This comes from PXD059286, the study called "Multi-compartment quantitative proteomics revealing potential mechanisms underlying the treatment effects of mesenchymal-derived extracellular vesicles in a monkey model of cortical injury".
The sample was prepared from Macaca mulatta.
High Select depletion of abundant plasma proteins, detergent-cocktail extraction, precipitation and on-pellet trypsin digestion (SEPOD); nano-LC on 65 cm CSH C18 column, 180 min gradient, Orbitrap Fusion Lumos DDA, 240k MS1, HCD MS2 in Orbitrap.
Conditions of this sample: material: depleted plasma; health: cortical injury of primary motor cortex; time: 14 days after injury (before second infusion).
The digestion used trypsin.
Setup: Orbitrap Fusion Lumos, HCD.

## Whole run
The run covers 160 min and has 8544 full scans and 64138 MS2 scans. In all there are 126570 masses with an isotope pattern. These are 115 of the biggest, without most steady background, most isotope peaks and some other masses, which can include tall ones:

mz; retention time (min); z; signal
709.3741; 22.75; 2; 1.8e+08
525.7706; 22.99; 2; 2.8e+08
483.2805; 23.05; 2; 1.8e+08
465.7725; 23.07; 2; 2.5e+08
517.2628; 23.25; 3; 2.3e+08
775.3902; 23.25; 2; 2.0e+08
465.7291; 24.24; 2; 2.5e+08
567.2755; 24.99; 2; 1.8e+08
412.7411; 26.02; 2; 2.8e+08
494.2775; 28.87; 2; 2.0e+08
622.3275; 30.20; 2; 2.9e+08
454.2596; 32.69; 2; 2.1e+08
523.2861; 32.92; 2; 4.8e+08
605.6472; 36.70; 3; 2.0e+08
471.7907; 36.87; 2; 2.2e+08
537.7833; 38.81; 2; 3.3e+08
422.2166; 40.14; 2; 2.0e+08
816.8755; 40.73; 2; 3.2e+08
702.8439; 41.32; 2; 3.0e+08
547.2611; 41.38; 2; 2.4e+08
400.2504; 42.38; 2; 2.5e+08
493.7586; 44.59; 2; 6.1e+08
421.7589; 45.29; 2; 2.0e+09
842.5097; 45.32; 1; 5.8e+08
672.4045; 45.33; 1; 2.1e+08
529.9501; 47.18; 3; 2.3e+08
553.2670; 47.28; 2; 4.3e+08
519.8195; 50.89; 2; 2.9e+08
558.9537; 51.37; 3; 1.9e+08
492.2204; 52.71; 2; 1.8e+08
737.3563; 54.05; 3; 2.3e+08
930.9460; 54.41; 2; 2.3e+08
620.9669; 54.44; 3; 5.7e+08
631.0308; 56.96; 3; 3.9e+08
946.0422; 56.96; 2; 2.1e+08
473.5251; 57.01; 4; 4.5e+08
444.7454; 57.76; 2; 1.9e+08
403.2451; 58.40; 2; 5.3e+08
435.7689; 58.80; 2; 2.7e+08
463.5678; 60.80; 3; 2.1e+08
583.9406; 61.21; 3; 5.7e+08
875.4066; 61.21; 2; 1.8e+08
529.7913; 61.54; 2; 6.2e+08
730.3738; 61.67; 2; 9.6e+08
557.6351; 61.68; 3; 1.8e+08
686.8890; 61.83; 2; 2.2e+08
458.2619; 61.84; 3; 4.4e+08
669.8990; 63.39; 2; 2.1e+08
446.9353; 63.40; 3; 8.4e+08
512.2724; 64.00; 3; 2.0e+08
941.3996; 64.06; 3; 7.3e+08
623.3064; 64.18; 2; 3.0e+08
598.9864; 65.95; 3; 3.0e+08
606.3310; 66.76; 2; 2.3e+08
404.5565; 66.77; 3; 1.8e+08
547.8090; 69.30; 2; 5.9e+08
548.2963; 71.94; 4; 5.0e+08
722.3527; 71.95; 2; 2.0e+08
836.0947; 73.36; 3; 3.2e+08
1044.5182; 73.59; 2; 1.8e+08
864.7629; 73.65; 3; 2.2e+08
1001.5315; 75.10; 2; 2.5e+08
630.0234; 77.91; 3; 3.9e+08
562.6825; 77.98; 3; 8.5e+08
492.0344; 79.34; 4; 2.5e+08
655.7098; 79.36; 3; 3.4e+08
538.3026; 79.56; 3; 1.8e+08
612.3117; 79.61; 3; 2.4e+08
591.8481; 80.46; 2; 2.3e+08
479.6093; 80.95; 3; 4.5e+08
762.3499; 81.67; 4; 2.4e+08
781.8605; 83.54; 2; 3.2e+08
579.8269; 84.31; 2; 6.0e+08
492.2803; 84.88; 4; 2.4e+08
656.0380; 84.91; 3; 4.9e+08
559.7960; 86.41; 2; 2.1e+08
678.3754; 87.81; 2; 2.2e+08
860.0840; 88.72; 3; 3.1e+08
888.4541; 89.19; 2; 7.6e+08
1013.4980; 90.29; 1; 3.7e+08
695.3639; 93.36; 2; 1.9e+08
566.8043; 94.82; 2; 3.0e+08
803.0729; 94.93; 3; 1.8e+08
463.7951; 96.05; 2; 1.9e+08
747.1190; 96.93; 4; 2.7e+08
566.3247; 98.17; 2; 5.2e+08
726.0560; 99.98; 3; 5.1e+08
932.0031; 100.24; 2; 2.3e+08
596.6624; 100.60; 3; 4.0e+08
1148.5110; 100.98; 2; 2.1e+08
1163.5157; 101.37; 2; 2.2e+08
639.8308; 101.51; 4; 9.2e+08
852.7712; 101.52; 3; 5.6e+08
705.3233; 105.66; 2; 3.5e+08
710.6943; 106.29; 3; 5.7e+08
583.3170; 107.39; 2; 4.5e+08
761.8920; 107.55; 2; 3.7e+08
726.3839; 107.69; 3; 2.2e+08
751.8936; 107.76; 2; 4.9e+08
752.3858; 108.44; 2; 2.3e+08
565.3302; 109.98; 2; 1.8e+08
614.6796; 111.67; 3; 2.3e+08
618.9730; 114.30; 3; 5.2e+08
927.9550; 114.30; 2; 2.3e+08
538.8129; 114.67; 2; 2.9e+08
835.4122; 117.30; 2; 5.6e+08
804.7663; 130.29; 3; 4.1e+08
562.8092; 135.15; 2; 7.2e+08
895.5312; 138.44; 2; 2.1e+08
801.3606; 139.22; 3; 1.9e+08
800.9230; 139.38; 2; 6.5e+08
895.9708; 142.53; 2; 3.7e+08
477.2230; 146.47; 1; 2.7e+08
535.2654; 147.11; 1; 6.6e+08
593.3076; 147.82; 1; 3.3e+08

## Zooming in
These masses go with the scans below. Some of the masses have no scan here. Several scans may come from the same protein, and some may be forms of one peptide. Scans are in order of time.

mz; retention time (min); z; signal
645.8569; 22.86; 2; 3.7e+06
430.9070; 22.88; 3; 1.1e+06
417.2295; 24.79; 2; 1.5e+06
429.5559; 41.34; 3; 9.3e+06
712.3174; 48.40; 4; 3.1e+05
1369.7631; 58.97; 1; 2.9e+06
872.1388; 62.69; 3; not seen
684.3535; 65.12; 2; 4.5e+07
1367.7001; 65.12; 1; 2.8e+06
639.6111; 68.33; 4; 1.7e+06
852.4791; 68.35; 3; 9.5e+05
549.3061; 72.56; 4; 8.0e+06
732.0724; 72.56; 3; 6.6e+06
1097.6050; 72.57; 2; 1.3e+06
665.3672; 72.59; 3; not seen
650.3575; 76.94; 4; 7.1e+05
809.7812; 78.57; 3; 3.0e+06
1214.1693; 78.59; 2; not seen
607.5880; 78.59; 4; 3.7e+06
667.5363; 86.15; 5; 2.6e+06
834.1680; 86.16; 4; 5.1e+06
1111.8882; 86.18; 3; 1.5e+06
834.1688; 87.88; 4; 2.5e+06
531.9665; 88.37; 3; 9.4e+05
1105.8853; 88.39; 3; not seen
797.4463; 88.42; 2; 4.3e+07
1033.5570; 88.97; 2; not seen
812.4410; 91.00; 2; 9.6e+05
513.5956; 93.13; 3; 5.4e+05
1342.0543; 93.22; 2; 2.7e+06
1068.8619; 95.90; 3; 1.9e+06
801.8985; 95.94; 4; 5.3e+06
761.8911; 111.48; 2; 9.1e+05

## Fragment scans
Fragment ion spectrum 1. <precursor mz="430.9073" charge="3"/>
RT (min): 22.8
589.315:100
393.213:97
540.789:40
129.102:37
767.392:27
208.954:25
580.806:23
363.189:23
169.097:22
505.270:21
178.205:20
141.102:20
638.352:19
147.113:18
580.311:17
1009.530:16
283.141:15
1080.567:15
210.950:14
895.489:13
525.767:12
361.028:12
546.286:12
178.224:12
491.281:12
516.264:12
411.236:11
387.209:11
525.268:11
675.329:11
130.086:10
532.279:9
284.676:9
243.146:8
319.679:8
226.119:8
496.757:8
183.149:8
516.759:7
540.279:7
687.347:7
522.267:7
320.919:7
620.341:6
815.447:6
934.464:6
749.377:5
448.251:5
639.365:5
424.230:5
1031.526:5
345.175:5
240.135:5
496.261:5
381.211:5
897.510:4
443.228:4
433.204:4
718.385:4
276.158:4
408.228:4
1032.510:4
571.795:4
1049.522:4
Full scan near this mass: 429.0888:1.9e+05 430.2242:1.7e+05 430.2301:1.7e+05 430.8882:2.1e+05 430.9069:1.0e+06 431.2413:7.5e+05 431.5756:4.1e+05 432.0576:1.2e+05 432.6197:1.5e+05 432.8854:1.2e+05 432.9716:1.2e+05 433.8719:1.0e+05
Peaks accounted for: {"147.113": "y1", "276.158": "y2", "363.189": "y3", "491.281": "y4", "638.352": "y5", "319.679": "y5 2+", "767.392": "y6", "895.489": "y7", "448.251": "y7 2+", "1009.530": "y8", "505.270": "y8 2+", "1080.567": "y9", "540.789": "y9 2+", "589.315": "y10 2+", "393.213": "y10 3+", "129.102": "y1-H2O", "130.086": "y1-NH3", "345.175": "y3-H2O", "620.341": "y5-H2O", "749.377": "y6-H2O", "496.261": "y8-H2O 2+", "496.757": "y8-NH3 2+", "532.279": "y9-NH3 2+", "580.311": "y10-H2O 2+", "580.806": "y10-NH3 2+", "183.149": "a2", "141.102": "internal PA-CO", "169.097": "internal PA", "243.146": "internal NK", "283.141": "internal PAN", "411.236": "internal PANK", "443.228": "internal ANKE", "540.279": "internal PANKE", "687.347": "internal PANKEF"}
Best match: IPANKEFKSEK, 0.99

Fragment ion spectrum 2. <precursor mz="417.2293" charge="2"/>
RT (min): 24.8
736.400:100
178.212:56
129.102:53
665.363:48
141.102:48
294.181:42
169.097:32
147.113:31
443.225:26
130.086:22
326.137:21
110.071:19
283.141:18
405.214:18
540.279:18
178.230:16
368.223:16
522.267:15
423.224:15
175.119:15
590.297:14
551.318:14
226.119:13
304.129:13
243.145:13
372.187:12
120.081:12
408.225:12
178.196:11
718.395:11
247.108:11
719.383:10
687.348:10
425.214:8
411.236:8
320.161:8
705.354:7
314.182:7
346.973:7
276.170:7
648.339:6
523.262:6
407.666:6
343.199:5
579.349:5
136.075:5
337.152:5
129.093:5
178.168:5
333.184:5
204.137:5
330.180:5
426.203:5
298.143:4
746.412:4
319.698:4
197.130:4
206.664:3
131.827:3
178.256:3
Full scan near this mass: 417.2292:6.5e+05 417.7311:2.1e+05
Peaks accounted for: {"147.113": "y1", "294.181": "y2", "423.224": "y3", "551.318": "y4", "665.363": "y5", "333.184": "y5 2+", "736.400": "y6", "169.097": "b2", "283.141": "b3", "411.236": "b4", "540.279": "b5", "687.348": "b6", "129.102": "y1-H2O", "130.086": "y1-NH3", "276.170": "y2-H2O", "405.214": "y3-H2O", "648.339": "y5-NH3", "718.395": "y6-H2O", "522.267": "b5-H2O", "141.102": "a2", "408.225": "precursor-H2O 2+", "243.145": "internal NK", "314.182": "internal ANK", "372.187": "internal NKE", "443.225": "internal ANKE", "120.081": "F immonium"}
Best match: PANKEFK, 0.99

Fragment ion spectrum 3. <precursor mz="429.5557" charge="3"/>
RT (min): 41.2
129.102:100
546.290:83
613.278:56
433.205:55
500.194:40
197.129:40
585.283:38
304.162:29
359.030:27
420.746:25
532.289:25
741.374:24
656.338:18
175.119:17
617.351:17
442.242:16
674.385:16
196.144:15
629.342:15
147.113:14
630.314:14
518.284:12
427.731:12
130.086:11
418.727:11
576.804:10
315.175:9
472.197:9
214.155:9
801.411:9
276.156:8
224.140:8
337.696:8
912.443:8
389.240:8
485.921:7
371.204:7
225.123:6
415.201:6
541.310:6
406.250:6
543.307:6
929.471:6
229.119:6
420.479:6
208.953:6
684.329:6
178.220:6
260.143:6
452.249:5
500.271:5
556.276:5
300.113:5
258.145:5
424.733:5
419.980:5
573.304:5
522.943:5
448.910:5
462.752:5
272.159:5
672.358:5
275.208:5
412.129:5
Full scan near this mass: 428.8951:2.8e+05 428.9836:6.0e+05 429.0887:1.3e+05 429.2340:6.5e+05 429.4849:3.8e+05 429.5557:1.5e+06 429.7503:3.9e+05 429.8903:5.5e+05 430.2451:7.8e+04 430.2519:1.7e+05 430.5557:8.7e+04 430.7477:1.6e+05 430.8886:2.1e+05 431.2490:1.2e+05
Peaks accounted for: {"175.119": "y1", "304.162": "y2", "433.205": "y3", "546.290": "y4", "674.385": "y5", "337.696": "y5 2+", "300.113": "b2", "500.194": "b4", "613.278": "b5", "741.374": "b6", "427.731": "b7 2+", "412.129": "b3-NH3", "418.727": "b7-H2O 2+", "472.197": "a4", "585.283": "a5", "500.271": "internal KLEE"}
Best match: C[Pyro-carbamidomethyl]REALKLEER, 0.75

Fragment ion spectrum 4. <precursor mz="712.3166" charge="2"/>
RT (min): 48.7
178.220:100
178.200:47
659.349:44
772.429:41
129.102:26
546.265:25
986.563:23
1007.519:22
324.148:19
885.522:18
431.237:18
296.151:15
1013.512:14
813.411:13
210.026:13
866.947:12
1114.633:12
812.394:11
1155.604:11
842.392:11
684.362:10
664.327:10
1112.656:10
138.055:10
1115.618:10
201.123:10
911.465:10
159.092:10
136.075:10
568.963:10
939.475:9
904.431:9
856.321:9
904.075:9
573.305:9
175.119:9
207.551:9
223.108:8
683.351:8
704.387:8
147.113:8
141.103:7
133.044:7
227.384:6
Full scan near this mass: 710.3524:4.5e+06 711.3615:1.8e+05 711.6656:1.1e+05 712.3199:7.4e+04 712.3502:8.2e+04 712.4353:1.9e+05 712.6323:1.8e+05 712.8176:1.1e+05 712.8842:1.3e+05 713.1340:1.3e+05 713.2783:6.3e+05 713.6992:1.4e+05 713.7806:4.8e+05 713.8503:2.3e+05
Peaks accounted for: none
Best match: no reliable match

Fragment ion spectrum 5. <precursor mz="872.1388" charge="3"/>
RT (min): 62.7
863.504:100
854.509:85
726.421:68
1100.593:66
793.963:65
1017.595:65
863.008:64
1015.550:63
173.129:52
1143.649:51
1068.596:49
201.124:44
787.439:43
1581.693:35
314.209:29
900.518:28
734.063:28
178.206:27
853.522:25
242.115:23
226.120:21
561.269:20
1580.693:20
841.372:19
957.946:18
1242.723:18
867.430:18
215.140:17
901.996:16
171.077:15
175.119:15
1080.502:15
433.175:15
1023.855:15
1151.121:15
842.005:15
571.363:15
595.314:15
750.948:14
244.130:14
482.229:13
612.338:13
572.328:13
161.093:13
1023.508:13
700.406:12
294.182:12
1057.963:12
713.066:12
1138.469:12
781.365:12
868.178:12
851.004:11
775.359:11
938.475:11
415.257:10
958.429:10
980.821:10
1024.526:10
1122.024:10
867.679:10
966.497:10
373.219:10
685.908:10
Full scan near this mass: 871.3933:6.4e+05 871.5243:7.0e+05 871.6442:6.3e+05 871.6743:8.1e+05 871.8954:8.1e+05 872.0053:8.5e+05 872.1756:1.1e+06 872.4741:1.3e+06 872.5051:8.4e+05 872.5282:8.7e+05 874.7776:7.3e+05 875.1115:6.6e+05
Peaks accounted for: {"294.182": "y2", "1100.593": "y20 2+", "1151.121": "y21 2+", "201.124": "b2", "314.209": "b3", "415.257": "b4", "173.129": "a2"}
Best match: TVLTPATSHM[Oxidation]GSVTIRIPANKEFK, 0.60

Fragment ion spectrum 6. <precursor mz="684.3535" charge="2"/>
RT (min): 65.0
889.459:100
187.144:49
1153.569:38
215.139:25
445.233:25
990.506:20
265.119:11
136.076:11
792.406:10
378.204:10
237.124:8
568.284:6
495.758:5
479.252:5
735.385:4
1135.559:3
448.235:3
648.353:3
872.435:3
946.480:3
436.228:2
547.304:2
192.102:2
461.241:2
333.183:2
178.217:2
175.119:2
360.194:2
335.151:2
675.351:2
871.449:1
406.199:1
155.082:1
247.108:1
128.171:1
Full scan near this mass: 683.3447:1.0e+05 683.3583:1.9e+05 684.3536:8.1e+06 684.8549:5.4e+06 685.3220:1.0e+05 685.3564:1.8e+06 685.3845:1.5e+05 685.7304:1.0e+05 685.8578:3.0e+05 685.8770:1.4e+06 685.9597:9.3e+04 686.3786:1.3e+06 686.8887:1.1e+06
Peaks accounted for: {"175.119": "y1", "335.151": "y2", "448.235": "y3", "547.304": "y4", "648.353": "y5", "735.385": "y6", "792.406": "y7", "889.459": "y8", "445.233": "y8 2+", "990.506": "y9", "495.758": "y9 2+", "1153.569": "y10", "215.139": "b2", "378.204": "b3", "479.252": "b4", "871.449": "y8-H2O", "872.435": "y8-NH3", "436.228": "y8-H2O 2+", "1135.559": "y10-H2O", "568.284": "y10-H2O 2+", "360.194": "b3-H2O", "461.241": "b4-H2O", "187.144": "a2", "675.351": "precursor-H2O 2+", "155.082": "internal PG", "237.124": "internal YT-CO", "247.108": "internal YT-H2O", "265.119": "internal YT", "136.076": "Y immonium"}
Best match: TIYTPGSTVLC[Carbamidomethyl]R, 0.99

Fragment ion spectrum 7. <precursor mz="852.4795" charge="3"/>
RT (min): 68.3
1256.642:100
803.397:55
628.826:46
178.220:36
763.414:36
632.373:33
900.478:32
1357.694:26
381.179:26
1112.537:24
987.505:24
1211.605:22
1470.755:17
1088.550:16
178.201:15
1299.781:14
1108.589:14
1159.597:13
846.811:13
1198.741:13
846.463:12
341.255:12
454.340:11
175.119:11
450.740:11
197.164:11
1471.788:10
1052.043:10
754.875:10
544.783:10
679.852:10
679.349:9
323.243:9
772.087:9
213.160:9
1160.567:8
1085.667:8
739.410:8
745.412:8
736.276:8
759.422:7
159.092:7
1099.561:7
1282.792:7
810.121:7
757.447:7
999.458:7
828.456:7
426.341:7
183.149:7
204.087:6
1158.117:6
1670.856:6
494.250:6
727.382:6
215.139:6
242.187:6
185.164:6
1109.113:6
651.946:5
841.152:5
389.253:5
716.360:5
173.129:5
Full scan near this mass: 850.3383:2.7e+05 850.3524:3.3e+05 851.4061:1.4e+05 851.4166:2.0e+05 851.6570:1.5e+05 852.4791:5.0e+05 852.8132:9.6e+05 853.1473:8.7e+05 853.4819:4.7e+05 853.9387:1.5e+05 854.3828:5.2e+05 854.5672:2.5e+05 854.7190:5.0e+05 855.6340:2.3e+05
Peaks accounted for: {"175.119": "y1", "389.253": "y3", "632.373": "y6", "763.414": "y7", "900.478": "y8", "450.740": "y8 2+", "987.505": "y9", "1088.550": "y10", "544.783": "y10 2+", "1159.597": "y11", "1256.642": "y12", "628.826": "y12 2+", "1357.694": "y13", "679.349": "y13 2+", "772.087": "y22 3+", "242.187": "b2", "341.255": "b3", "454.340": "b4", "757.447": "b7", "1085.667": "b10", "1198.741": "b11", "1299.781": "b12", "745.412": "y7-H2O", "727.382": "y14-NH3 2+", "323.243": "b3-H2O", "426.341": "a4", "846.811": "precursor-NH3 3+", "185.164": "internal LV-CO", "213.160": "internal LV", "215.139": "internal LT", "679.852": "y13 2+ isotope"}
Best match: KLVLSSEKTVLTPATSHMGSVTIR, 0.99

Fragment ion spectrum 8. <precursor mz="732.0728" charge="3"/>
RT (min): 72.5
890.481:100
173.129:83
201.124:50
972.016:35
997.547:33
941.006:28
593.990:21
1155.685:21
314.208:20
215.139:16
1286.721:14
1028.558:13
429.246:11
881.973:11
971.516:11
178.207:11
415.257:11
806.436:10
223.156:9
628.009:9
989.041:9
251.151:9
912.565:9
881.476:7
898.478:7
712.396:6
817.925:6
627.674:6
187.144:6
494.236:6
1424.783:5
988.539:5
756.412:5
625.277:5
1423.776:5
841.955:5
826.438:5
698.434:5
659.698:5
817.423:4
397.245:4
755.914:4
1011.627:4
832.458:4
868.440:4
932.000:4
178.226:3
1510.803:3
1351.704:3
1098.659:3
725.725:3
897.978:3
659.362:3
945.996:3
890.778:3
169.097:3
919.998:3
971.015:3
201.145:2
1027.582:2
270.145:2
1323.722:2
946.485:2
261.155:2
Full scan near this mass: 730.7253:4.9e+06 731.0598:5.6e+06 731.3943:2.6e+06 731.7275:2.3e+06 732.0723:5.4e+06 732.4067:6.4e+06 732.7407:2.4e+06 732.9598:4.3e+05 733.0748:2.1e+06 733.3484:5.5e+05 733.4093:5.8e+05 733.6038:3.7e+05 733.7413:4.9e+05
Peaks accounted for: {"261.155": "y2", "429.246": "y4", "698.434": "y6", "912.565": "y8", "1011.627": "y9", "1098.659": "y10", "1155.685": "y11", "1286.721": "y12", "1423.776": "y13", "712.396": "y13 2+", "1510.803": "y14", "755.914": "y14 2+", "806.436": "y15 2+", "841.955": "y16 2+", "890.481": "y17 2+", "941.006": "y18 2+", "627.674": "y18 3+", "997.547": "y19 2+", "201.124": "b2", "314.208": "b3", "415.257": "b4", "932.000": "b18 2+", "881.476": "y17-H2O 2+", "881.973": "y17-NH3 2+", "988.539": "y19-H2O 2+", "989.041": "y19-NH3 2+", "397.245": "b4-H2O", "173.129": "a2", "169.097": "internal PA", "187.144": "internal LT-CO", "215.139": "internal LT", "270.145": "internal TPA", "494.236": "internal PATSH", "625.277": "internal PATSHM", "628.009": "y18 3+ isotope", "756.412": "y14 2+ isotope", "1424.783": "y13 isotope"}
Best match: TVLTPATSHMGSVTIRIPANK, 0.99

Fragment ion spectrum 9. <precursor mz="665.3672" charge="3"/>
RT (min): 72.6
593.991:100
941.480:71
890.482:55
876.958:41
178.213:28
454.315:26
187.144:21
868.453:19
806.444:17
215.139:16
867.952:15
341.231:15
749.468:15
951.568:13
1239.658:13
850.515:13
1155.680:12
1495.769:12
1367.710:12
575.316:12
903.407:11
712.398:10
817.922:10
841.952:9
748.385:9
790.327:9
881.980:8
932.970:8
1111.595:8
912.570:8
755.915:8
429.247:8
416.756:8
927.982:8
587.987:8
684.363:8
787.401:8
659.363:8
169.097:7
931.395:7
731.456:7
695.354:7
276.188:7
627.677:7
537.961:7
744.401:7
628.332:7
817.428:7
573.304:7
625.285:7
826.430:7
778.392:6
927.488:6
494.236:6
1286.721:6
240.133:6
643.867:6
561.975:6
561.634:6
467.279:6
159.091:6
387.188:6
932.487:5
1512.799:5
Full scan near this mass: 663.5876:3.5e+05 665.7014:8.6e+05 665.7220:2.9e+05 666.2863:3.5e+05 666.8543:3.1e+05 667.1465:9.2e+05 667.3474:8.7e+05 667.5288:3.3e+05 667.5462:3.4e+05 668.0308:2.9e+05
Relative to scan 8, the neutral mass is about 200.12 Da lighter. Shared peaks include that scan's y11, y12, y13 2+, y14 2+, y15 2+, y16 2+, y17 2+ and y18 3+. Shifted by that mass: that scan's b4 to 215.139 (b2 here).
Peaks accounted for: {"429.247": "y4", "912.570": "y8", "1155.680": "y11", "1286.721": "y12", "643.867": "y12 2+", "712.398": "y13 2+", "755.915": "y14 2+", "806.444": "y15 2+", "841.952": "y16 2+", "890.482": "y17 2+", "593.991": "y17 3+", "627.677": "y18 3+", "215.139": "b2", "881.980": "y17-NH3 2+", "932.487": "y18-NH3 2+", "187.144": "a2", "659.363": "precursor-H2O 3+", "494.236": "internal PATSH"}
Best match: LTPATSHMGSVTIRIPANK, 0.99

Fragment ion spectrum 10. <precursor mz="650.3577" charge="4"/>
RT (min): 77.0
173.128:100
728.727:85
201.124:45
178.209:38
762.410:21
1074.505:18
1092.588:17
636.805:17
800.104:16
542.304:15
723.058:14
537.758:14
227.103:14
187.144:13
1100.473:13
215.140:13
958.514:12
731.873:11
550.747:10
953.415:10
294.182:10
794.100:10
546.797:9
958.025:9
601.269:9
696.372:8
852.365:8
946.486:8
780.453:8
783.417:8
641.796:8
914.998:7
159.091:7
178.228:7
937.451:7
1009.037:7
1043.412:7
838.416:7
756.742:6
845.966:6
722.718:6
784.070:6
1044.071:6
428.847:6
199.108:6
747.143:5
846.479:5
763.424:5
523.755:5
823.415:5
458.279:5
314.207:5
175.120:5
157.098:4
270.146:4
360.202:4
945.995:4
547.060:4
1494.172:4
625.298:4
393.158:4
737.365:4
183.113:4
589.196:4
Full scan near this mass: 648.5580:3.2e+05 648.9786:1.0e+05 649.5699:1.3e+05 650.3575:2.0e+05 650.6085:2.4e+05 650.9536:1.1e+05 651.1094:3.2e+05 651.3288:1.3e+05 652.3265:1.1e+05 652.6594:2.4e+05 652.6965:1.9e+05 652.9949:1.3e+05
Compared with scan 8, this peptide measures about 404.21 Da heavier. The peaks in common include that scan's b2 and b3. Moved by the same mass, divided by the ion's charge: that scan's y14 2+ to 958.025 (y17 2+ here), y16 2+ to 1044.071 (y19 2+ here), y17 2+ to 1092.588 (y20 2+ here), y18 3+ to 762.410 (y21 3+ here).
Peaks accounted for: {"294.182": "y2", "780.453": "y14 2+", "845.966": "y15 2+", "958.025": "y17 2+", "1044.071": "y19 2+", "696.372": "y19 3+", "1092.588": "y20 2+", "728.727": "y20 3+", "762.410": "y21 3+", "800.104": "y22 3+", "201.124": "b2", "314.207": "b3", "183.113": "b2-H2O", "173.128": "a2", "187.144": "internal LT-CO", "199.108": "internal TP", "215.140": "internal LT", "270.146": "internal TPA"}
Best match: TVLTPATSHMGSVTIRIPANKEFK, 0.90

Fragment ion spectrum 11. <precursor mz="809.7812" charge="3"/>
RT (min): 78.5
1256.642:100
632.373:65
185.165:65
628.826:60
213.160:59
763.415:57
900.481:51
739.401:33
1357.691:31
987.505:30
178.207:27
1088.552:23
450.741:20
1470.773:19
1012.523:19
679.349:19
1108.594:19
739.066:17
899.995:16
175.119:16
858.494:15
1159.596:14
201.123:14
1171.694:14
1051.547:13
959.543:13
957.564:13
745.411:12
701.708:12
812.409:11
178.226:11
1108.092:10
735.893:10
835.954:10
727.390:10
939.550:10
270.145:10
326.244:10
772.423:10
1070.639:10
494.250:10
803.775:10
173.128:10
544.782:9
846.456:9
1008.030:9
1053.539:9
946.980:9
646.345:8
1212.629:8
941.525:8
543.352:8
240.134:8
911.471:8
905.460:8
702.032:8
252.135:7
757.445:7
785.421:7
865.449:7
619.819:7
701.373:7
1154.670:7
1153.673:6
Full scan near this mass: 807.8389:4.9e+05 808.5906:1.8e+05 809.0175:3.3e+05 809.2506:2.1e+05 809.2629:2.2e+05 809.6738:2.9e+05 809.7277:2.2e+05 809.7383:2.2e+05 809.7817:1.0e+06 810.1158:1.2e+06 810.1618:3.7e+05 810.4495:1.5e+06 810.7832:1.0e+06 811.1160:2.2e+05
Against scan 7, the neutral mass is about 128.09 Da lighter. Shared peaks include that scan's y9, y10, y10 2+, y11, y12, y12 2+, y13 and y13 2+. Moved by the same mass: that scan's b3 to 213.160 (b2 here), b4 to 326.244 (b3 here), b10 to 957.564 (b9 here), b11 to 1070.639 (b10 here), b12 to 1171.694 (b11 here).
Peaks accounted for: {"175.119": "y1", "632.373": "y6", "763.415": "y7", "900.481": "y8", "450.741": "y8 2+", "987.505": "y9", "1088.552": "y10", "544.782": "y10 2+", "1159.596": "y11", "1256.642": "y12", "628.826": "y12 2+", "1357.691": "y13", "679.349": "y13 2+", "1470.773": "y14", "735.893": "y14 2+", "785.421": "y15 2+", "835.954": "y16 2+", "899.995": "y17 2+", "1008.030": "y19 2+", "1051.547": "y20 2+", "701.373": "y20 3+", "1108.092": "y21 2+", "739.066": "y21 3+", "213.160": "b2", "326.244": "b3", "757.445": "b7", "858.494": "b8", "957.564": "b9", "1070.639": "b10", "1171.694": "b11", "745.411": "y7-H2O", "619.819": "y12-H2O 2+", "939.550": "b9-H2O", "1153.673": "b11-H2O", "1154.670": "b11-NH3", "185.165": "a2", "803.775": "precursor-H2O 3+", "173.128": "internal LS-CO", "201.123": "internal LS", "252.135": "internal TPA-H2O", "270.145": "internal TPA", "701.708": "y20 3+ isotope", "739.401": "y21 3+ isotope", "1108.594": "y21 2+ isotope"}
Best match: LVLSSEKTVLTPATSHMGSVTIR, 0.99

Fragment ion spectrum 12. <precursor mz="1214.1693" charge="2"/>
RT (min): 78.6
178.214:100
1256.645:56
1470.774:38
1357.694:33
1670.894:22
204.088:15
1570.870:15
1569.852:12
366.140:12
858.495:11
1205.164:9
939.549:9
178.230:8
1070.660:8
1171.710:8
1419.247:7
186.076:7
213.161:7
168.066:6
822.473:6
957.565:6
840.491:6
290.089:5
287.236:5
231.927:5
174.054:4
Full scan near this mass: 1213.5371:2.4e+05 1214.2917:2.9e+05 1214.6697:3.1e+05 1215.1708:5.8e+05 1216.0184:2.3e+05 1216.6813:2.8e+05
The same neutral mass as scan 11, in a different charge state and at about the same time. Shared peaks include that scan's b2, b8, b9, b10, b11, y12, y13 and y14.
Peaks accounted for: {"1256.645": "y12", "1357.694": "y13", "1470.774": "y14", "1569.852": "y15", "1670.894": "y16", "213.161": "b2", "858.495": "b8", "957.565": "b9", "1070.660": "b10", "1171.710": "b11", "840.491": "b8-H2O", "939.549": "b9-H2O", "1205.164": "precursor-H2O 2+"}
Best match: LVLSSEKTVLTPATSHMGSVTIR, 0.90

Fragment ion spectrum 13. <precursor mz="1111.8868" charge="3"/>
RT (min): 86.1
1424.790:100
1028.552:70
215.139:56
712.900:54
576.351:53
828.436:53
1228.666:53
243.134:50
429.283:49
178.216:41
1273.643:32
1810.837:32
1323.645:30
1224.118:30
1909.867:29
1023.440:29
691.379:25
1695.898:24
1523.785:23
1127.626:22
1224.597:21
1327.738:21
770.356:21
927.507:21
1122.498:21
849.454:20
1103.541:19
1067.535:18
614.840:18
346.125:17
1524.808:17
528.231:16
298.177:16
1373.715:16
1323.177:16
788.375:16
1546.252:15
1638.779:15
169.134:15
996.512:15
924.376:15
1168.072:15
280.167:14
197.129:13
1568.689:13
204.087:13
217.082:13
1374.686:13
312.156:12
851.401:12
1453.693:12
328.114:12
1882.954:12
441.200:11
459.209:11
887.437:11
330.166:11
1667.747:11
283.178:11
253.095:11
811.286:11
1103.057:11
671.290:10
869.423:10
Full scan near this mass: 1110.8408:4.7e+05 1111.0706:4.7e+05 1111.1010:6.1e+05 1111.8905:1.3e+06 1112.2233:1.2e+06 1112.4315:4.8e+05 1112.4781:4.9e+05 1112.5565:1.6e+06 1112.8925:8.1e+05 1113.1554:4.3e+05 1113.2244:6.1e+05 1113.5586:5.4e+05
Peaks accounted for: {"429.283": "y4", "576.351": "y5", "691.379": "y6", "828.436": "y7", "927.507": "y8", "1028.552": "y9", "1127.626": "y10", "1228.666": "y11", "614.840": "y11 2+", "1327.738": "y12", "1424.790": "y13", "712.900": "y13 2+", "1695.898": "y16", "1067.535": "y20 2+", "1103.057": "y21 2+", "1224.118": "y23 2+", "1273.643": "y24 2+", "1323.177": "y25 2+", "1373.715": "y26 2+", "1546.252": "y29 2+", "243.134": "b2", "330.166": "b3", "459.209": "b4", "788.375": "b7", "887.437": "b8", "1909.867": "b18", "280.167": "y5-NH3 2+", "312.156": "b3-H2O", "441.200": "b4-H2O", "671.290": "b6-H2O", "770.356": "b7-H2O", "869.423": "b8-H2O", "215.139": "a2", "169.134": "internal VP-CO", "197.129": "internal VP", "217.082": "internal ES", "253.095": "internal HD", "283.178": "internal PGK", "298.177": "internal PVT", "328.114": "internal ESE-H2O", "346.125": "internal ESE"}
Best match: LESEETVVLEAHDAN[Deamidated]GDVPVTVTVHDFPGKK, 0.90

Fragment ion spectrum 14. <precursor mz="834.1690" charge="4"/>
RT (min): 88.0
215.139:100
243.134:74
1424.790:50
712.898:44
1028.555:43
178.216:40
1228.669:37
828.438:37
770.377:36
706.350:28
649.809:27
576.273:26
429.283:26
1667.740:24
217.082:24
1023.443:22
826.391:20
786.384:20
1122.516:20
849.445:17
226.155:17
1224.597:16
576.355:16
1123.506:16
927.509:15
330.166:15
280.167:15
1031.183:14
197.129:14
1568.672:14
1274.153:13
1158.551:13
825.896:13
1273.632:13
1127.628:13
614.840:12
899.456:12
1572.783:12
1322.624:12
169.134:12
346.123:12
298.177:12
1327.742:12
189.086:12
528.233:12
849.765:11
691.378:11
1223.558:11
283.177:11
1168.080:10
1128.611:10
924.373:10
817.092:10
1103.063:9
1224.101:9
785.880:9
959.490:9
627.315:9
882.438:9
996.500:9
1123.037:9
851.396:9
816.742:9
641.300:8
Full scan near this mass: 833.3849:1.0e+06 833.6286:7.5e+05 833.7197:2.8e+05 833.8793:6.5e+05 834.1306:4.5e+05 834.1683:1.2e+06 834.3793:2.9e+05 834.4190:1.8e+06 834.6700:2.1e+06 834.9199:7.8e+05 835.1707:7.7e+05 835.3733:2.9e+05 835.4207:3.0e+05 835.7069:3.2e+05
Same neutral mass as scan 13, at another charge, but 2 min later. Shared peaks include scan 13's y10, y11, y11 2+, y12, y13, y13 2+, y21 2+ and y23 2+.
Peaks accounted for: {"429.283": "y4", "576.355": "y5", "691.378": "y6", "828.438": "y7", "927.509": "y8", "1028.555": "y9", "1127.628": "y10", "1228.669": "y11", "614.840": "y11 2+", "1327.742": "y12", "1424.790": "y13", "712.898": "y13 2+", "1103.063": "y21 2+", "1224.101": "y23 2+", "849.445": "y24 3+", "1031.183": "y29 3+", "243.134": "b2", "330.166": "b3", "280.167": "y5-NH3 2+", "215.139": "a2", "169.134": "internal VP-CO", "189.086": "internal ES-CO", "197.129": "internal VP", "217.082": "internal ES", "283.177": "internal PGK", "298.177": "internal PVT", "346.123": "internal ESE", "1224.597": "y23 2+ isotope"}
Best match: LESEETVVLEAHDAN[Deamidated]GDVPVTVTVHDFPGKK, 0.80

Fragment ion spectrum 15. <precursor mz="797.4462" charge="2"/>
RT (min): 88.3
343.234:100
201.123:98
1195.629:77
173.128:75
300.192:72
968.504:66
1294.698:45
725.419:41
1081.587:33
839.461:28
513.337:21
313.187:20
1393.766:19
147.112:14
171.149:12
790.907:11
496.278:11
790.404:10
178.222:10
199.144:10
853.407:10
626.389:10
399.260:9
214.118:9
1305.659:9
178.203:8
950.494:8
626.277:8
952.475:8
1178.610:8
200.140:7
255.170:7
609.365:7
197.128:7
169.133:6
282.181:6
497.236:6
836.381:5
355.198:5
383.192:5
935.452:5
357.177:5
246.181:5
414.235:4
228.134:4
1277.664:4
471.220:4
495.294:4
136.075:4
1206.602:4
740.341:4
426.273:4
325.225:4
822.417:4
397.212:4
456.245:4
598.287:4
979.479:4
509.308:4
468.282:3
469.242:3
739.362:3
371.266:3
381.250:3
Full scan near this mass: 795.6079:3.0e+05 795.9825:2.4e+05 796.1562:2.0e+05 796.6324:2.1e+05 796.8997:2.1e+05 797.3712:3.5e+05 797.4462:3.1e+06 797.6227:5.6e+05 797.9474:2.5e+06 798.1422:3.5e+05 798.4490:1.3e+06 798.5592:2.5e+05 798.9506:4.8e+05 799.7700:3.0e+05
Peaks accounted for: {"147.112": "y1", "246.181": "y2", "343.234": "y3", "513.337": "y5", "725.419": "y7", "839.461": "y8", "968.504": "y9", "1081.587": "y10", "1195.629": "y11", "1294.698": "y12", "1393.766": "y13", "201.123": "b2", "300.192": "b3", "399.260": "b4", "626.389": "b6", "325.225": "y3-H2O", "950.494": "y9-H2O", "1178.610": "y11-NH3", "1277.664": "y12-NH3", "282.181": "b3-H2O", "381.250": "b4-H2O", "495.294": "b5-H2O", "496.278": "b5-NH3", "609.365": "b6-NH3", "173.128": "a2", "371.266": "a4", "169.133": "internal PV-CO", "171.149": "internal VV-CO", "197.128": "internal PV", "199.144": "internal VV", "200.140": "internal NI-CO", "214.118": "internal VN", "228.134": "internal NI", "313.187": "internal VVN", "357.177": "internal NIE", "383.192": "internal PDGI", "426.273": "internal VVNI", "456.245": "internal VNIE", "471.220": "internal NIEN"}
Best match: TVVVNIENPDGIPVK, 0.99

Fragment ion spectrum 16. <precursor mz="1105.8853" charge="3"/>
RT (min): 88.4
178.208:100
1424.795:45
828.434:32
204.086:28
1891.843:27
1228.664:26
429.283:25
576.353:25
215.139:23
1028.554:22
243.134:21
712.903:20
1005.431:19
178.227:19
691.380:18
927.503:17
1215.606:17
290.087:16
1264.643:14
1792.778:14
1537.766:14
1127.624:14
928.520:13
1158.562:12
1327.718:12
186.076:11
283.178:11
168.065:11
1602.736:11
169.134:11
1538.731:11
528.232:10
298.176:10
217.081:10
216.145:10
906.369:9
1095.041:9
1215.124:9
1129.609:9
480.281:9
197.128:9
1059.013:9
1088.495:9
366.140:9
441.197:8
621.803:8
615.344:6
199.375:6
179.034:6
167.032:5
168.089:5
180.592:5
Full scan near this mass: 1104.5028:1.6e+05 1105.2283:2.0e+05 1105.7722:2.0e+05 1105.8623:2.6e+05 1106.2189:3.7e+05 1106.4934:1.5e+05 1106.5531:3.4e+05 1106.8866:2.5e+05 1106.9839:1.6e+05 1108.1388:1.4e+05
Compared with scan 13, this peptide measures about 18.00 Da lighter. The peaks in common include scan 13's y7, y8, y9, y10, y11, y12, y13 and y13 2+. Shifted by that mass, divided by the ion's charge: scan 13's b18 to 1891.843, y23 2+ to 1215.124, y24 2+ to 1264.643.
Peaks accounted for: {"429.283": "y4", "576.353": "y5", "691.380": "y6", "828.434": "y7", "927.503": "y8", "1028.554": "y9", "1127.624": "y10", "1228.664": "y11", "1327.718": "y12", "1424.795": "y13", "712.903": "y13 2+", "1158.562": "y22 2+", "1215.124": "y23 2+", "1264.643": "y24 2+", "243.134": "b2", "1792.778": "b17", "1891.843": "b18", "441.197": "b4-H2O", "1602.736": "b15-H2O", "215.139": "a2", "169.134": "internal VP-CO", "197.128": "internal VP", "217.081": "internal ES", "283.178": "internal PGK", "298.176": "internal PVT"}
Best match: LESEETVVLEAHDAN[Ammonia-loss]GDVPVTVTVHDFPGKK, 0.65

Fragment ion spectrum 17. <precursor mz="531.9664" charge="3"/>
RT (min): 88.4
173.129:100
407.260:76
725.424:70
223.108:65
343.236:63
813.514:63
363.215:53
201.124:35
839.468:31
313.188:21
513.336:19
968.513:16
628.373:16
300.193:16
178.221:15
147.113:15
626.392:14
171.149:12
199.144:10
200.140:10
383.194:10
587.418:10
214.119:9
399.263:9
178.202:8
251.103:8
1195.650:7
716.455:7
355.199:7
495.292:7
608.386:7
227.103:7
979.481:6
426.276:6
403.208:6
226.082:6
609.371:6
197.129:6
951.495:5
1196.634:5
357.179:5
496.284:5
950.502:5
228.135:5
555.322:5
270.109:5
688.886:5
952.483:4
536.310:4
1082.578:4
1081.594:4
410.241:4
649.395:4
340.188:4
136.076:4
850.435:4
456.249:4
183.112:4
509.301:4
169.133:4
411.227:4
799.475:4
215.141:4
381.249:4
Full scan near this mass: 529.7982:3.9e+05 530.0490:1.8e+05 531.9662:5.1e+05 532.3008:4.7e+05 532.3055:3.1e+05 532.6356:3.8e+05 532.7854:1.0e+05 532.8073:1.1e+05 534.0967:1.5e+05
The same neutral mass as scan 15, in a different charge state and at about the same time. Recurring here: that scan's b4, b6, y1, y3, y7, y8, y9 and y10.
Peaks accounted for: {"147.113": "y1", "343.236": "y3", "628.373": "y6", "725.424": "y7", "363.215": "y7 2+", "839.468": "y8", "968.513": "y9", "1081.594": "y10", "201.124": "b2", "300.193": "b3", "399.263": "b4", "626.392": "b6", "950.502": "y9-H2O", "183.112": "b2-H2O", "381.249": "b4-H2O", "495.292": "b5-H2O", "496.284": "b5-NH3", "608.386": "b6-H2O", "173.129": "a2", "169.133": "internal PV-CO", "171.149": "internal VV-CO", "197.129": "internal PV", "199.144": "internal VV", "200.140": "internal NI-CO", "214.119": "internal VN", "228.135": "internal NI", "270.109": "internal PDG", "313.188": "internal VVN", "357.179": "internal NIE", "383.194": "internal PDGI", "426.276": "internal VVNI", "456.249": "internal VNIE"}
Best match: TVVVNIENPDGIPVK, 0.99

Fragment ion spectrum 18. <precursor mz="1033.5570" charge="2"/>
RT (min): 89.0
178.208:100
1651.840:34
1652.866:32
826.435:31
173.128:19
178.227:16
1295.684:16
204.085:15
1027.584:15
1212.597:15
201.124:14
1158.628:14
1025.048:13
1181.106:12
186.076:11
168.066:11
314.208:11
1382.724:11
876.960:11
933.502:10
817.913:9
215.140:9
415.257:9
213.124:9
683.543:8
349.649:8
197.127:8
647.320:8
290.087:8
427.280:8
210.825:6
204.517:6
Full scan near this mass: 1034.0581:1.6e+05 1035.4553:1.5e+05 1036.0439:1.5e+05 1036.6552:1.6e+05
Compared with scan 8, the neutral mass is about 128.10 Da lighter. The peaks in common include scan 8's b2, b3 and b4. Shifted by that mass, divided by the ion's charge: scan 8's y11 to 1027.584 (y10 here), y12 to 1158.628 (y11 here), y13 to 1295.684 (y12 here), y14 to 1382.724 (y13 here), y17 2+ to 826.435 (y16 2+ here).
Peaks accounted for: {"1027.584": "y10", "1158.628": "y11", "1295.684": "y12", "1382.724": "y13", "1651.840": "y16", "826.435": "y16 2+", "876.960": "y17 2+", "933.502": "y18 2+", "201.124": "b2", "314.208": "b3", "415.257": "b4", "1652.866": "b16", "817.913": "y16-NH3 2+", "173.128": "a2", "1025.048": "precursor-NH3 2+", "197.127": "internal LT-H2O", "215.140": "internal LT"}
Best match: TVLTPATSHMGSVTIRIPAN, 0.90

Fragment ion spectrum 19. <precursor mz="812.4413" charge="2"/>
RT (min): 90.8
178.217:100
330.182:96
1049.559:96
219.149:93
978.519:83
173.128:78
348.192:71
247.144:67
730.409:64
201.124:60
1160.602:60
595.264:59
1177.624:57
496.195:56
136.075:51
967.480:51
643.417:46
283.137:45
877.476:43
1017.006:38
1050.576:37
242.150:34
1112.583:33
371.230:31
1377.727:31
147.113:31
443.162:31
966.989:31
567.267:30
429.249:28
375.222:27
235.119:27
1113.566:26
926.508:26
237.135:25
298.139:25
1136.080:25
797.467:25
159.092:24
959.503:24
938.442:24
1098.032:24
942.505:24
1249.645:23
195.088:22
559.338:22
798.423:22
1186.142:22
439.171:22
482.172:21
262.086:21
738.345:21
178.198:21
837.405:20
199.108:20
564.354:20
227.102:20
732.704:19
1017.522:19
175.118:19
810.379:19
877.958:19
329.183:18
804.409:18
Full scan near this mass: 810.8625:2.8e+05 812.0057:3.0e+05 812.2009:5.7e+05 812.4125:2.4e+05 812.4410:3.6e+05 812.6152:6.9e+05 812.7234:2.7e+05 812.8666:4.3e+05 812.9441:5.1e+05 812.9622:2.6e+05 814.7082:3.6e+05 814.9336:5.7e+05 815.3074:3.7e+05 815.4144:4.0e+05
Peaks accounted for: {"147.113": "y1", "375.222": "y3", "730.409": "y7", "877.476": "y8", "978.519": "y9", "1049.559": "y10", "1177.624": "y11", "1377.727": "y13", "247.144": "b2", "348.192": "b3", "1249.645": "b12", "1160.602": "y11-NH3", "330.182": "b3-H2O", "429.249": "b4-H2O", "219.149": "a2", "329.183": "internal TVQ"}
Best match: FVTVQATFGAQVVEK, 0.99

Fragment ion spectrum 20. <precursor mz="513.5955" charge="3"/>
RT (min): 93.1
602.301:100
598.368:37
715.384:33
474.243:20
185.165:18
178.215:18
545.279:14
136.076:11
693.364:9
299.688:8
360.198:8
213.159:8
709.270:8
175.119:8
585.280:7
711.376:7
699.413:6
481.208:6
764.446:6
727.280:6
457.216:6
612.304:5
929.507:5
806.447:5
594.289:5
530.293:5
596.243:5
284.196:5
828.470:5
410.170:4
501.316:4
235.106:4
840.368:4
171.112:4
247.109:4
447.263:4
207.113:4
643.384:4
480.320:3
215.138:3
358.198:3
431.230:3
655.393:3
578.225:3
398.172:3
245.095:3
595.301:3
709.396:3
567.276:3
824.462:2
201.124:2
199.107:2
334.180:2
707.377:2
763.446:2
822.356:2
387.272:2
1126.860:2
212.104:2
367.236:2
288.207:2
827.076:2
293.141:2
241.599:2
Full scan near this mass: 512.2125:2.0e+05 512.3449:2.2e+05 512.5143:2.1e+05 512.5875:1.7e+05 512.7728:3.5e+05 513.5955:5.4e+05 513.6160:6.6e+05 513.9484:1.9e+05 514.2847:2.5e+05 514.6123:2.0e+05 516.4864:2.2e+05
Peaks accounted for: {"175.119": "y1", "288.207": "y2", "387.272": "y3", "501.316": "y4", "598.368": "y5", "299.688": "y5 2+", "699.413": "y6", "199.107": "b2", "596.243": "b5", "727.280": "b6", "840.368": "b7", "578.225": "b5-H2O", "709.270": "b6-H2O", "822.356": "b7-H2O", "171.112": "a2", "136.076": "Y immonium"}
Best match: TPM[Oxidation]YSMITPNVLR, 0.90

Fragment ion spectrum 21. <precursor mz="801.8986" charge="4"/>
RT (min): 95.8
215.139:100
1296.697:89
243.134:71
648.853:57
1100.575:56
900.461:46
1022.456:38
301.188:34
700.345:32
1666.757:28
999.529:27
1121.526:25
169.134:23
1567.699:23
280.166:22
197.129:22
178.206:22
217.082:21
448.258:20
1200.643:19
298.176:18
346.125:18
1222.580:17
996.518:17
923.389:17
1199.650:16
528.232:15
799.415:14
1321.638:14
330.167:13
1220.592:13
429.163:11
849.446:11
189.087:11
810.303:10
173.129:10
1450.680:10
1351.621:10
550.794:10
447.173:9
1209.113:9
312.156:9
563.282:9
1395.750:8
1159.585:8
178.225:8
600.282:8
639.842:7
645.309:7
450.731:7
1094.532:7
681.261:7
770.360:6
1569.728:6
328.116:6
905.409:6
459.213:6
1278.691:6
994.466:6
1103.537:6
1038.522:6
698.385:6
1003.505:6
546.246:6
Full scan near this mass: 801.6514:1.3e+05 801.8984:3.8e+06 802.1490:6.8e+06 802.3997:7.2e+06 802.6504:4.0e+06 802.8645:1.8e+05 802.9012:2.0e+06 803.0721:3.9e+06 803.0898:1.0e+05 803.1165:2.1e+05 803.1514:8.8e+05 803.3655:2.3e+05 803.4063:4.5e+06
Against scan 13, this peptide measures about 129.07 Da lighter. Recurring here: that scan's b2, b3 and b4. Moved by the same mass, divided by the ion's charge: scan 13's y21 2+ to 1038.522 (y20 2+ here), y23 2+ to 1159.585 (y22 2+ here), y24 2+ to 1209.113 (y23 2+ here).
Peaks accounted for: {"301.188": "y3", "448.258": "y4", "563.282": "y5", "700.345": "y6", "799.415": "y7", "900.461": "y8", "450.731": "y8 2+", "999.529": "y9", "1100.575": "y10", "550.794": "y10 2+", "1199.650": "y11", "1296.697": "y12", "648.853": "y12 2+", "1395.750": "y13", "698.385": "y13 2+", "1038.522": "y20 2+", "1159.585": "y22 2+", "1209.113": "y23 2+", "243.134": "b2", "330.167": "b3", "459.213": "b4", "905.409": "b17 2+", "1103.537": "b21 2+", "1321.638": "b25 2+", "1278.691": "y12-H2O", "639.842": "y12-H2O 2+", "312.156": "b3-H2O", "770.360": "b7-H2O", "994.466": "b19-H2O 2+", "1094.532": "b21-H2O 2+", "215.139": "a2", "169.134": "internal VP-CO", "189.087": "internal ES-CO", "197.129": "internal VP", "217.082": "internal ES", "280.166": "internal PVT-H2O", "298.176": "internal PVT", "328.116": "internal ESE-H2O", "346.125": "internal ESE", "447.173": "internal SEET"}
Best match: LESEETVVLEAHDANGDVPVTVTVHDFPGK, 0.99

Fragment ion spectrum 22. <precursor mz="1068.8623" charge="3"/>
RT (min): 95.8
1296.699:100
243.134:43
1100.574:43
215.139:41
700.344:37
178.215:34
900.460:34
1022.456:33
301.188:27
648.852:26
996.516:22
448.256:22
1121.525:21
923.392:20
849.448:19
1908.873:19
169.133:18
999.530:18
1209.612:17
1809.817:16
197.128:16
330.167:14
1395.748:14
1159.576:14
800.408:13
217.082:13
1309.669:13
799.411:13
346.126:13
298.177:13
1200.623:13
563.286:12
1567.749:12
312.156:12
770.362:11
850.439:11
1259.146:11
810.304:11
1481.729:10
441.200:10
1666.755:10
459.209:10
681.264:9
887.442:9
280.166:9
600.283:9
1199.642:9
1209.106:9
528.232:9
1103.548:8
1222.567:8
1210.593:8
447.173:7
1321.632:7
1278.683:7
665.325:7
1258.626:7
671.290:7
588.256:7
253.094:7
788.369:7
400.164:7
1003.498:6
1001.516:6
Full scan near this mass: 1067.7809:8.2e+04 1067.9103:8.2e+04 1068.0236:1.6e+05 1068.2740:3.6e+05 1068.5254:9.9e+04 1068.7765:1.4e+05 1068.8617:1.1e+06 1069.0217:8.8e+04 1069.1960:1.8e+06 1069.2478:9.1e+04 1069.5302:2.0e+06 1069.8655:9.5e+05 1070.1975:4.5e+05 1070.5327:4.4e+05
The same neutral mass as scan 21, at another charge and at about the same time. The peaks in common include scan 21's y8, y9, y10, y11, y12, y12 2+, y22 2+ and y23 2+.
Peaks accounted for: {"301.188": "y3", "448.256": "y4", "563.286": "y5", "700.344": "y6", "799.411": "y7", "900.460": "y8", "999.530": "y9", "1100.574": "y10", "1199.642": "y11", "1296.699": "y12", "648.852": "y12 2+", "1159.576": "y22 2+", "1209.106": "y23 2+", "1481.729": "y28 2+", "243.134": "b2", "330.167": "b3", "459.209": "b4", "588.256": "b5", "788.369": "b7", "887.442": "b8", "1809.817": "b17", "1908.873": "b18", "1278.683": "y12-H2O", "312.156": "b3-H2O", "441.200": "b4-H2O", "671.290": "b6-H2O", "770.362": "b7-H2O", "215.139": "a2", "169.133": "internal VP-CO", "197.128": "internal VP", "217.082": "internal ES", "253.094": "internal HD", "280.166": "internal PVT-H2O", "298.177": "internal PVT", "346.126": "internal ESE", "400.164": "internal HDF", "447.173": "internal SEET", "800.408": "y7 isotope", "1209.612": "y23 2+ isotope"}
Best match: LESEETVVLEAHDANGDVPVTVTVHDFPGK, 0.99

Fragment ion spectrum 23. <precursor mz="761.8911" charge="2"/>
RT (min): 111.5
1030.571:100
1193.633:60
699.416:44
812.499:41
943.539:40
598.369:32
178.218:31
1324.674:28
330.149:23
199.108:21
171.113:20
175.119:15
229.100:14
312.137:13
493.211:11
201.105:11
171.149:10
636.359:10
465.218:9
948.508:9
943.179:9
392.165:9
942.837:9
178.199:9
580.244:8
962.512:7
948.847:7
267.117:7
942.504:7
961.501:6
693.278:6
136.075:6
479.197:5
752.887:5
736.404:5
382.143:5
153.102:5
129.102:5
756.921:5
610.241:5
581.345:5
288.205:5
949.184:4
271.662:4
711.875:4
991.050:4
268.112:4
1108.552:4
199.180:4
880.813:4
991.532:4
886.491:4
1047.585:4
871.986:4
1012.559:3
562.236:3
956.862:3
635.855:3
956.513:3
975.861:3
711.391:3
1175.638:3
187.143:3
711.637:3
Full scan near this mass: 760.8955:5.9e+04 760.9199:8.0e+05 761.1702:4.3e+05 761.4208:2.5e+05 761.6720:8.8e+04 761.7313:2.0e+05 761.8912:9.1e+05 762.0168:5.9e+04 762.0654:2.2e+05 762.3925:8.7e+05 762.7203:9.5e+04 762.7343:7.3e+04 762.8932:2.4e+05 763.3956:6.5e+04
Compared with scan 20, this peptide measures about 16.00 Da lighter. The peaks in common include that scan's b2, y1, y2, y5 and y6. Shifted by that mass: scan 20's b5 to 580.244.
Peaks accounted for: {"175.119": "y1", "288.205": "y2", "598.369": "y5", "699.416": "y6", "812.499": "y7", "943.539": "y8", "1030.571": "y9", "1193.633": "y10", "1324.674": "y11", "199.108": "b2", "330.149": "b3", "493.211": "b4", "580.244": "b5", "581.345": "y5-NH3", "1012.559": "y9-H2O", "312.137": "b3-H2O", "562.236": "b5-H2O", "693.278": "b6-H2O", "171.113": "a2", "465.218": "a4", "752.887": "precursor-H2O 2+", "201.105": "internal PM-CO", "229.100": "internal PM", "382.143": "internal MYS", "392.165": "internal PMY", "479.197": "internal PMYS", "136.075": "Y immonium"}
Best match: TPMYSMITPNVLR, 0.99

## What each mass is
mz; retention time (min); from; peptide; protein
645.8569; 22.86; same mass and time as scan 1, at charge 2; IPANKEFKSEK; Complement C3 (H9EXI6)
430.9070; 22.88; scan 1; IPANKEFKSEK; Complement C3 (H9EXI6)
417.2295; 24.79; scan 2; PANKEFK; Complement C3 (H9EXI6)
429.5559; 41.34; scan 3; C[Pyro-carbamidomethyl]REALKLEER (uncertain); a variant or close relative of Complement C3 (H9EXI6), if the peptide is right
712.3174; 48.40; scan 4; unlabelled; -
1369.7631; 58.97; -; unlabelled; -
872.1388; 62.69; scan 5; TVLTPATSHM[Oxidation]GSVTIRIPANKEFK (uncertain); Complement C3 (H9EXI6), if the peptide is right
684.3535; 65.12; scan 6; TIYTPGSTVLC[Carbamidomethyl]R; Complement C3 (H9EXI6)
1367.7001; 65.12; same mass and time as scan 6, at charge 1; TIYTPGSTVLC[Carbamidomethyl]R; Complement C3 (H9EXI6)
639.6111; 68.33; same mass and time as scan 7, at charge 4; KLVLSSEKTVLTPATSHMGSVTIR; Complement C3 (H9EXI6)
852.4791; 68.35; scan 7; KLVLSSEKTVLTPATSHMGSVTIR; Complement C3 (H9EXI6)
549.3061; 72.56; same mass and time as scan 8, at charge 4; TVLTPATSHMGSVTIRIPANK; Complement C3 (H9EXI6)
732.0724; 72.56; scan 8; TVLTPATSHMGSVTIRIPANK; Complement C3 (H9EXI6)
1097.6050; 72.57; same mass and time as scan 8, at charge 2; TVLTPATSHMGSVTIRIPANK; Complement C3 (H9EXI6)
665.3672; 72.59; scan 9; LTPATSHMGSVTIRIPANK; Complement C3 (H9EXI6)
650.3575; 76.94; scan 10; TVLTPATSHMGSVTIRIPANKEFK; Complement C3 (H9EXI6)
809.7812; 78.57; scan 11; LVLSSEKTVLTPATSHMGSVTIR; Complement C3 (H9EXI6)
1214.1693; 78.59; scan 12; LVLSSEKTVLTPATSHMGSVTIR; Complement C3 (H9EXI6)
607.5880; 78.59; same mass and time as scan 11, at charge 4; LVLSSEKTVLTPATSHMGSVTIR; Complement C3 (H9EXI6)
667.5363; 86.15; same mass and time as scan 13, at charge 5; LESEETVVLEAHDAN[Deamidated]GDVPVTVTVHDFPGKK; Complement C3 (H9EXI6)
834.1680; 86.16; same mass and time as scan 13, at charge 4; LESEETVVLEAHDAN[Deamidated]GDVPVTVTVHDFPGKK; Complement C3 (H9EXI6)
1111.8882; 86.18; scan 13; LESEETVVLEAHDAN[Deamidated]GDVPVTVTVHDFPGKK; Complement C3 (H9EXI6)
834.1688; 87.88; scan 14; LESEETVVLEAHDAN[Deamidated]GDVPVTVTVHDFPGKK (uncertain); Complement C3 (H9EXI6), if the peptide is right
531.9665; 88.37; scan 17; TVVVNIENPDGIPVK; Complement C3 (H9EXI6)
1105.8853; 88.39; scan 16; LESEETVVLEAHDAN[Ammonia-loss]GDVPVTVTVHDFPGKK (uncertain); Complement C3 (H9EXI6), if the peptide is right
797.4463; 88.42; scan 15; TVVVNIENPDGIPVK; Complement C3 (H9EXI6)
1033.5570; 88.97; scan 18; TVLTPATSHMGSVTIRIPAN; Complement C3 (H9EXI6)
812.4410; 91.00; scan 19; FVTVQATFGAQVVEK; Complement C3 (H9EXI6)
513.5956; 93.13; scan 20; TPM[Oxidation]YSMITPNVLR; Complement C3 (H9EXI6)
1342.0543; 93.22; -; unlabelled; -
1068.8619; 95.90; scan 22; LESEETVVLEAHDANGDVPVTVTVHDFPGK; Complement C3 (H9EXI6)
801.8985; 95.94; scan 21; LESEETVVLEAHDANGDVPVTVTVHDFPGK; Complement C3 (H9EXI6)
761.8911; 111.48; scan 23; TPMYSMITPNVLR; Complement C3 (H9EXI6)

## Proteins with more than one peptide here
- Scans 1, 2, 6, 7, 8, 9, 10, 11, 12, 13, 15, 17, 18, 19, 20, 21, 22 and 23: 14 peptides of Complement C3 (C3, H9EXI6). These scans cover residues 23-100, 105-119, 137-148 and 162-176 of its 1663 residues. Scans 3, 5, 14 and 16 may belong here too.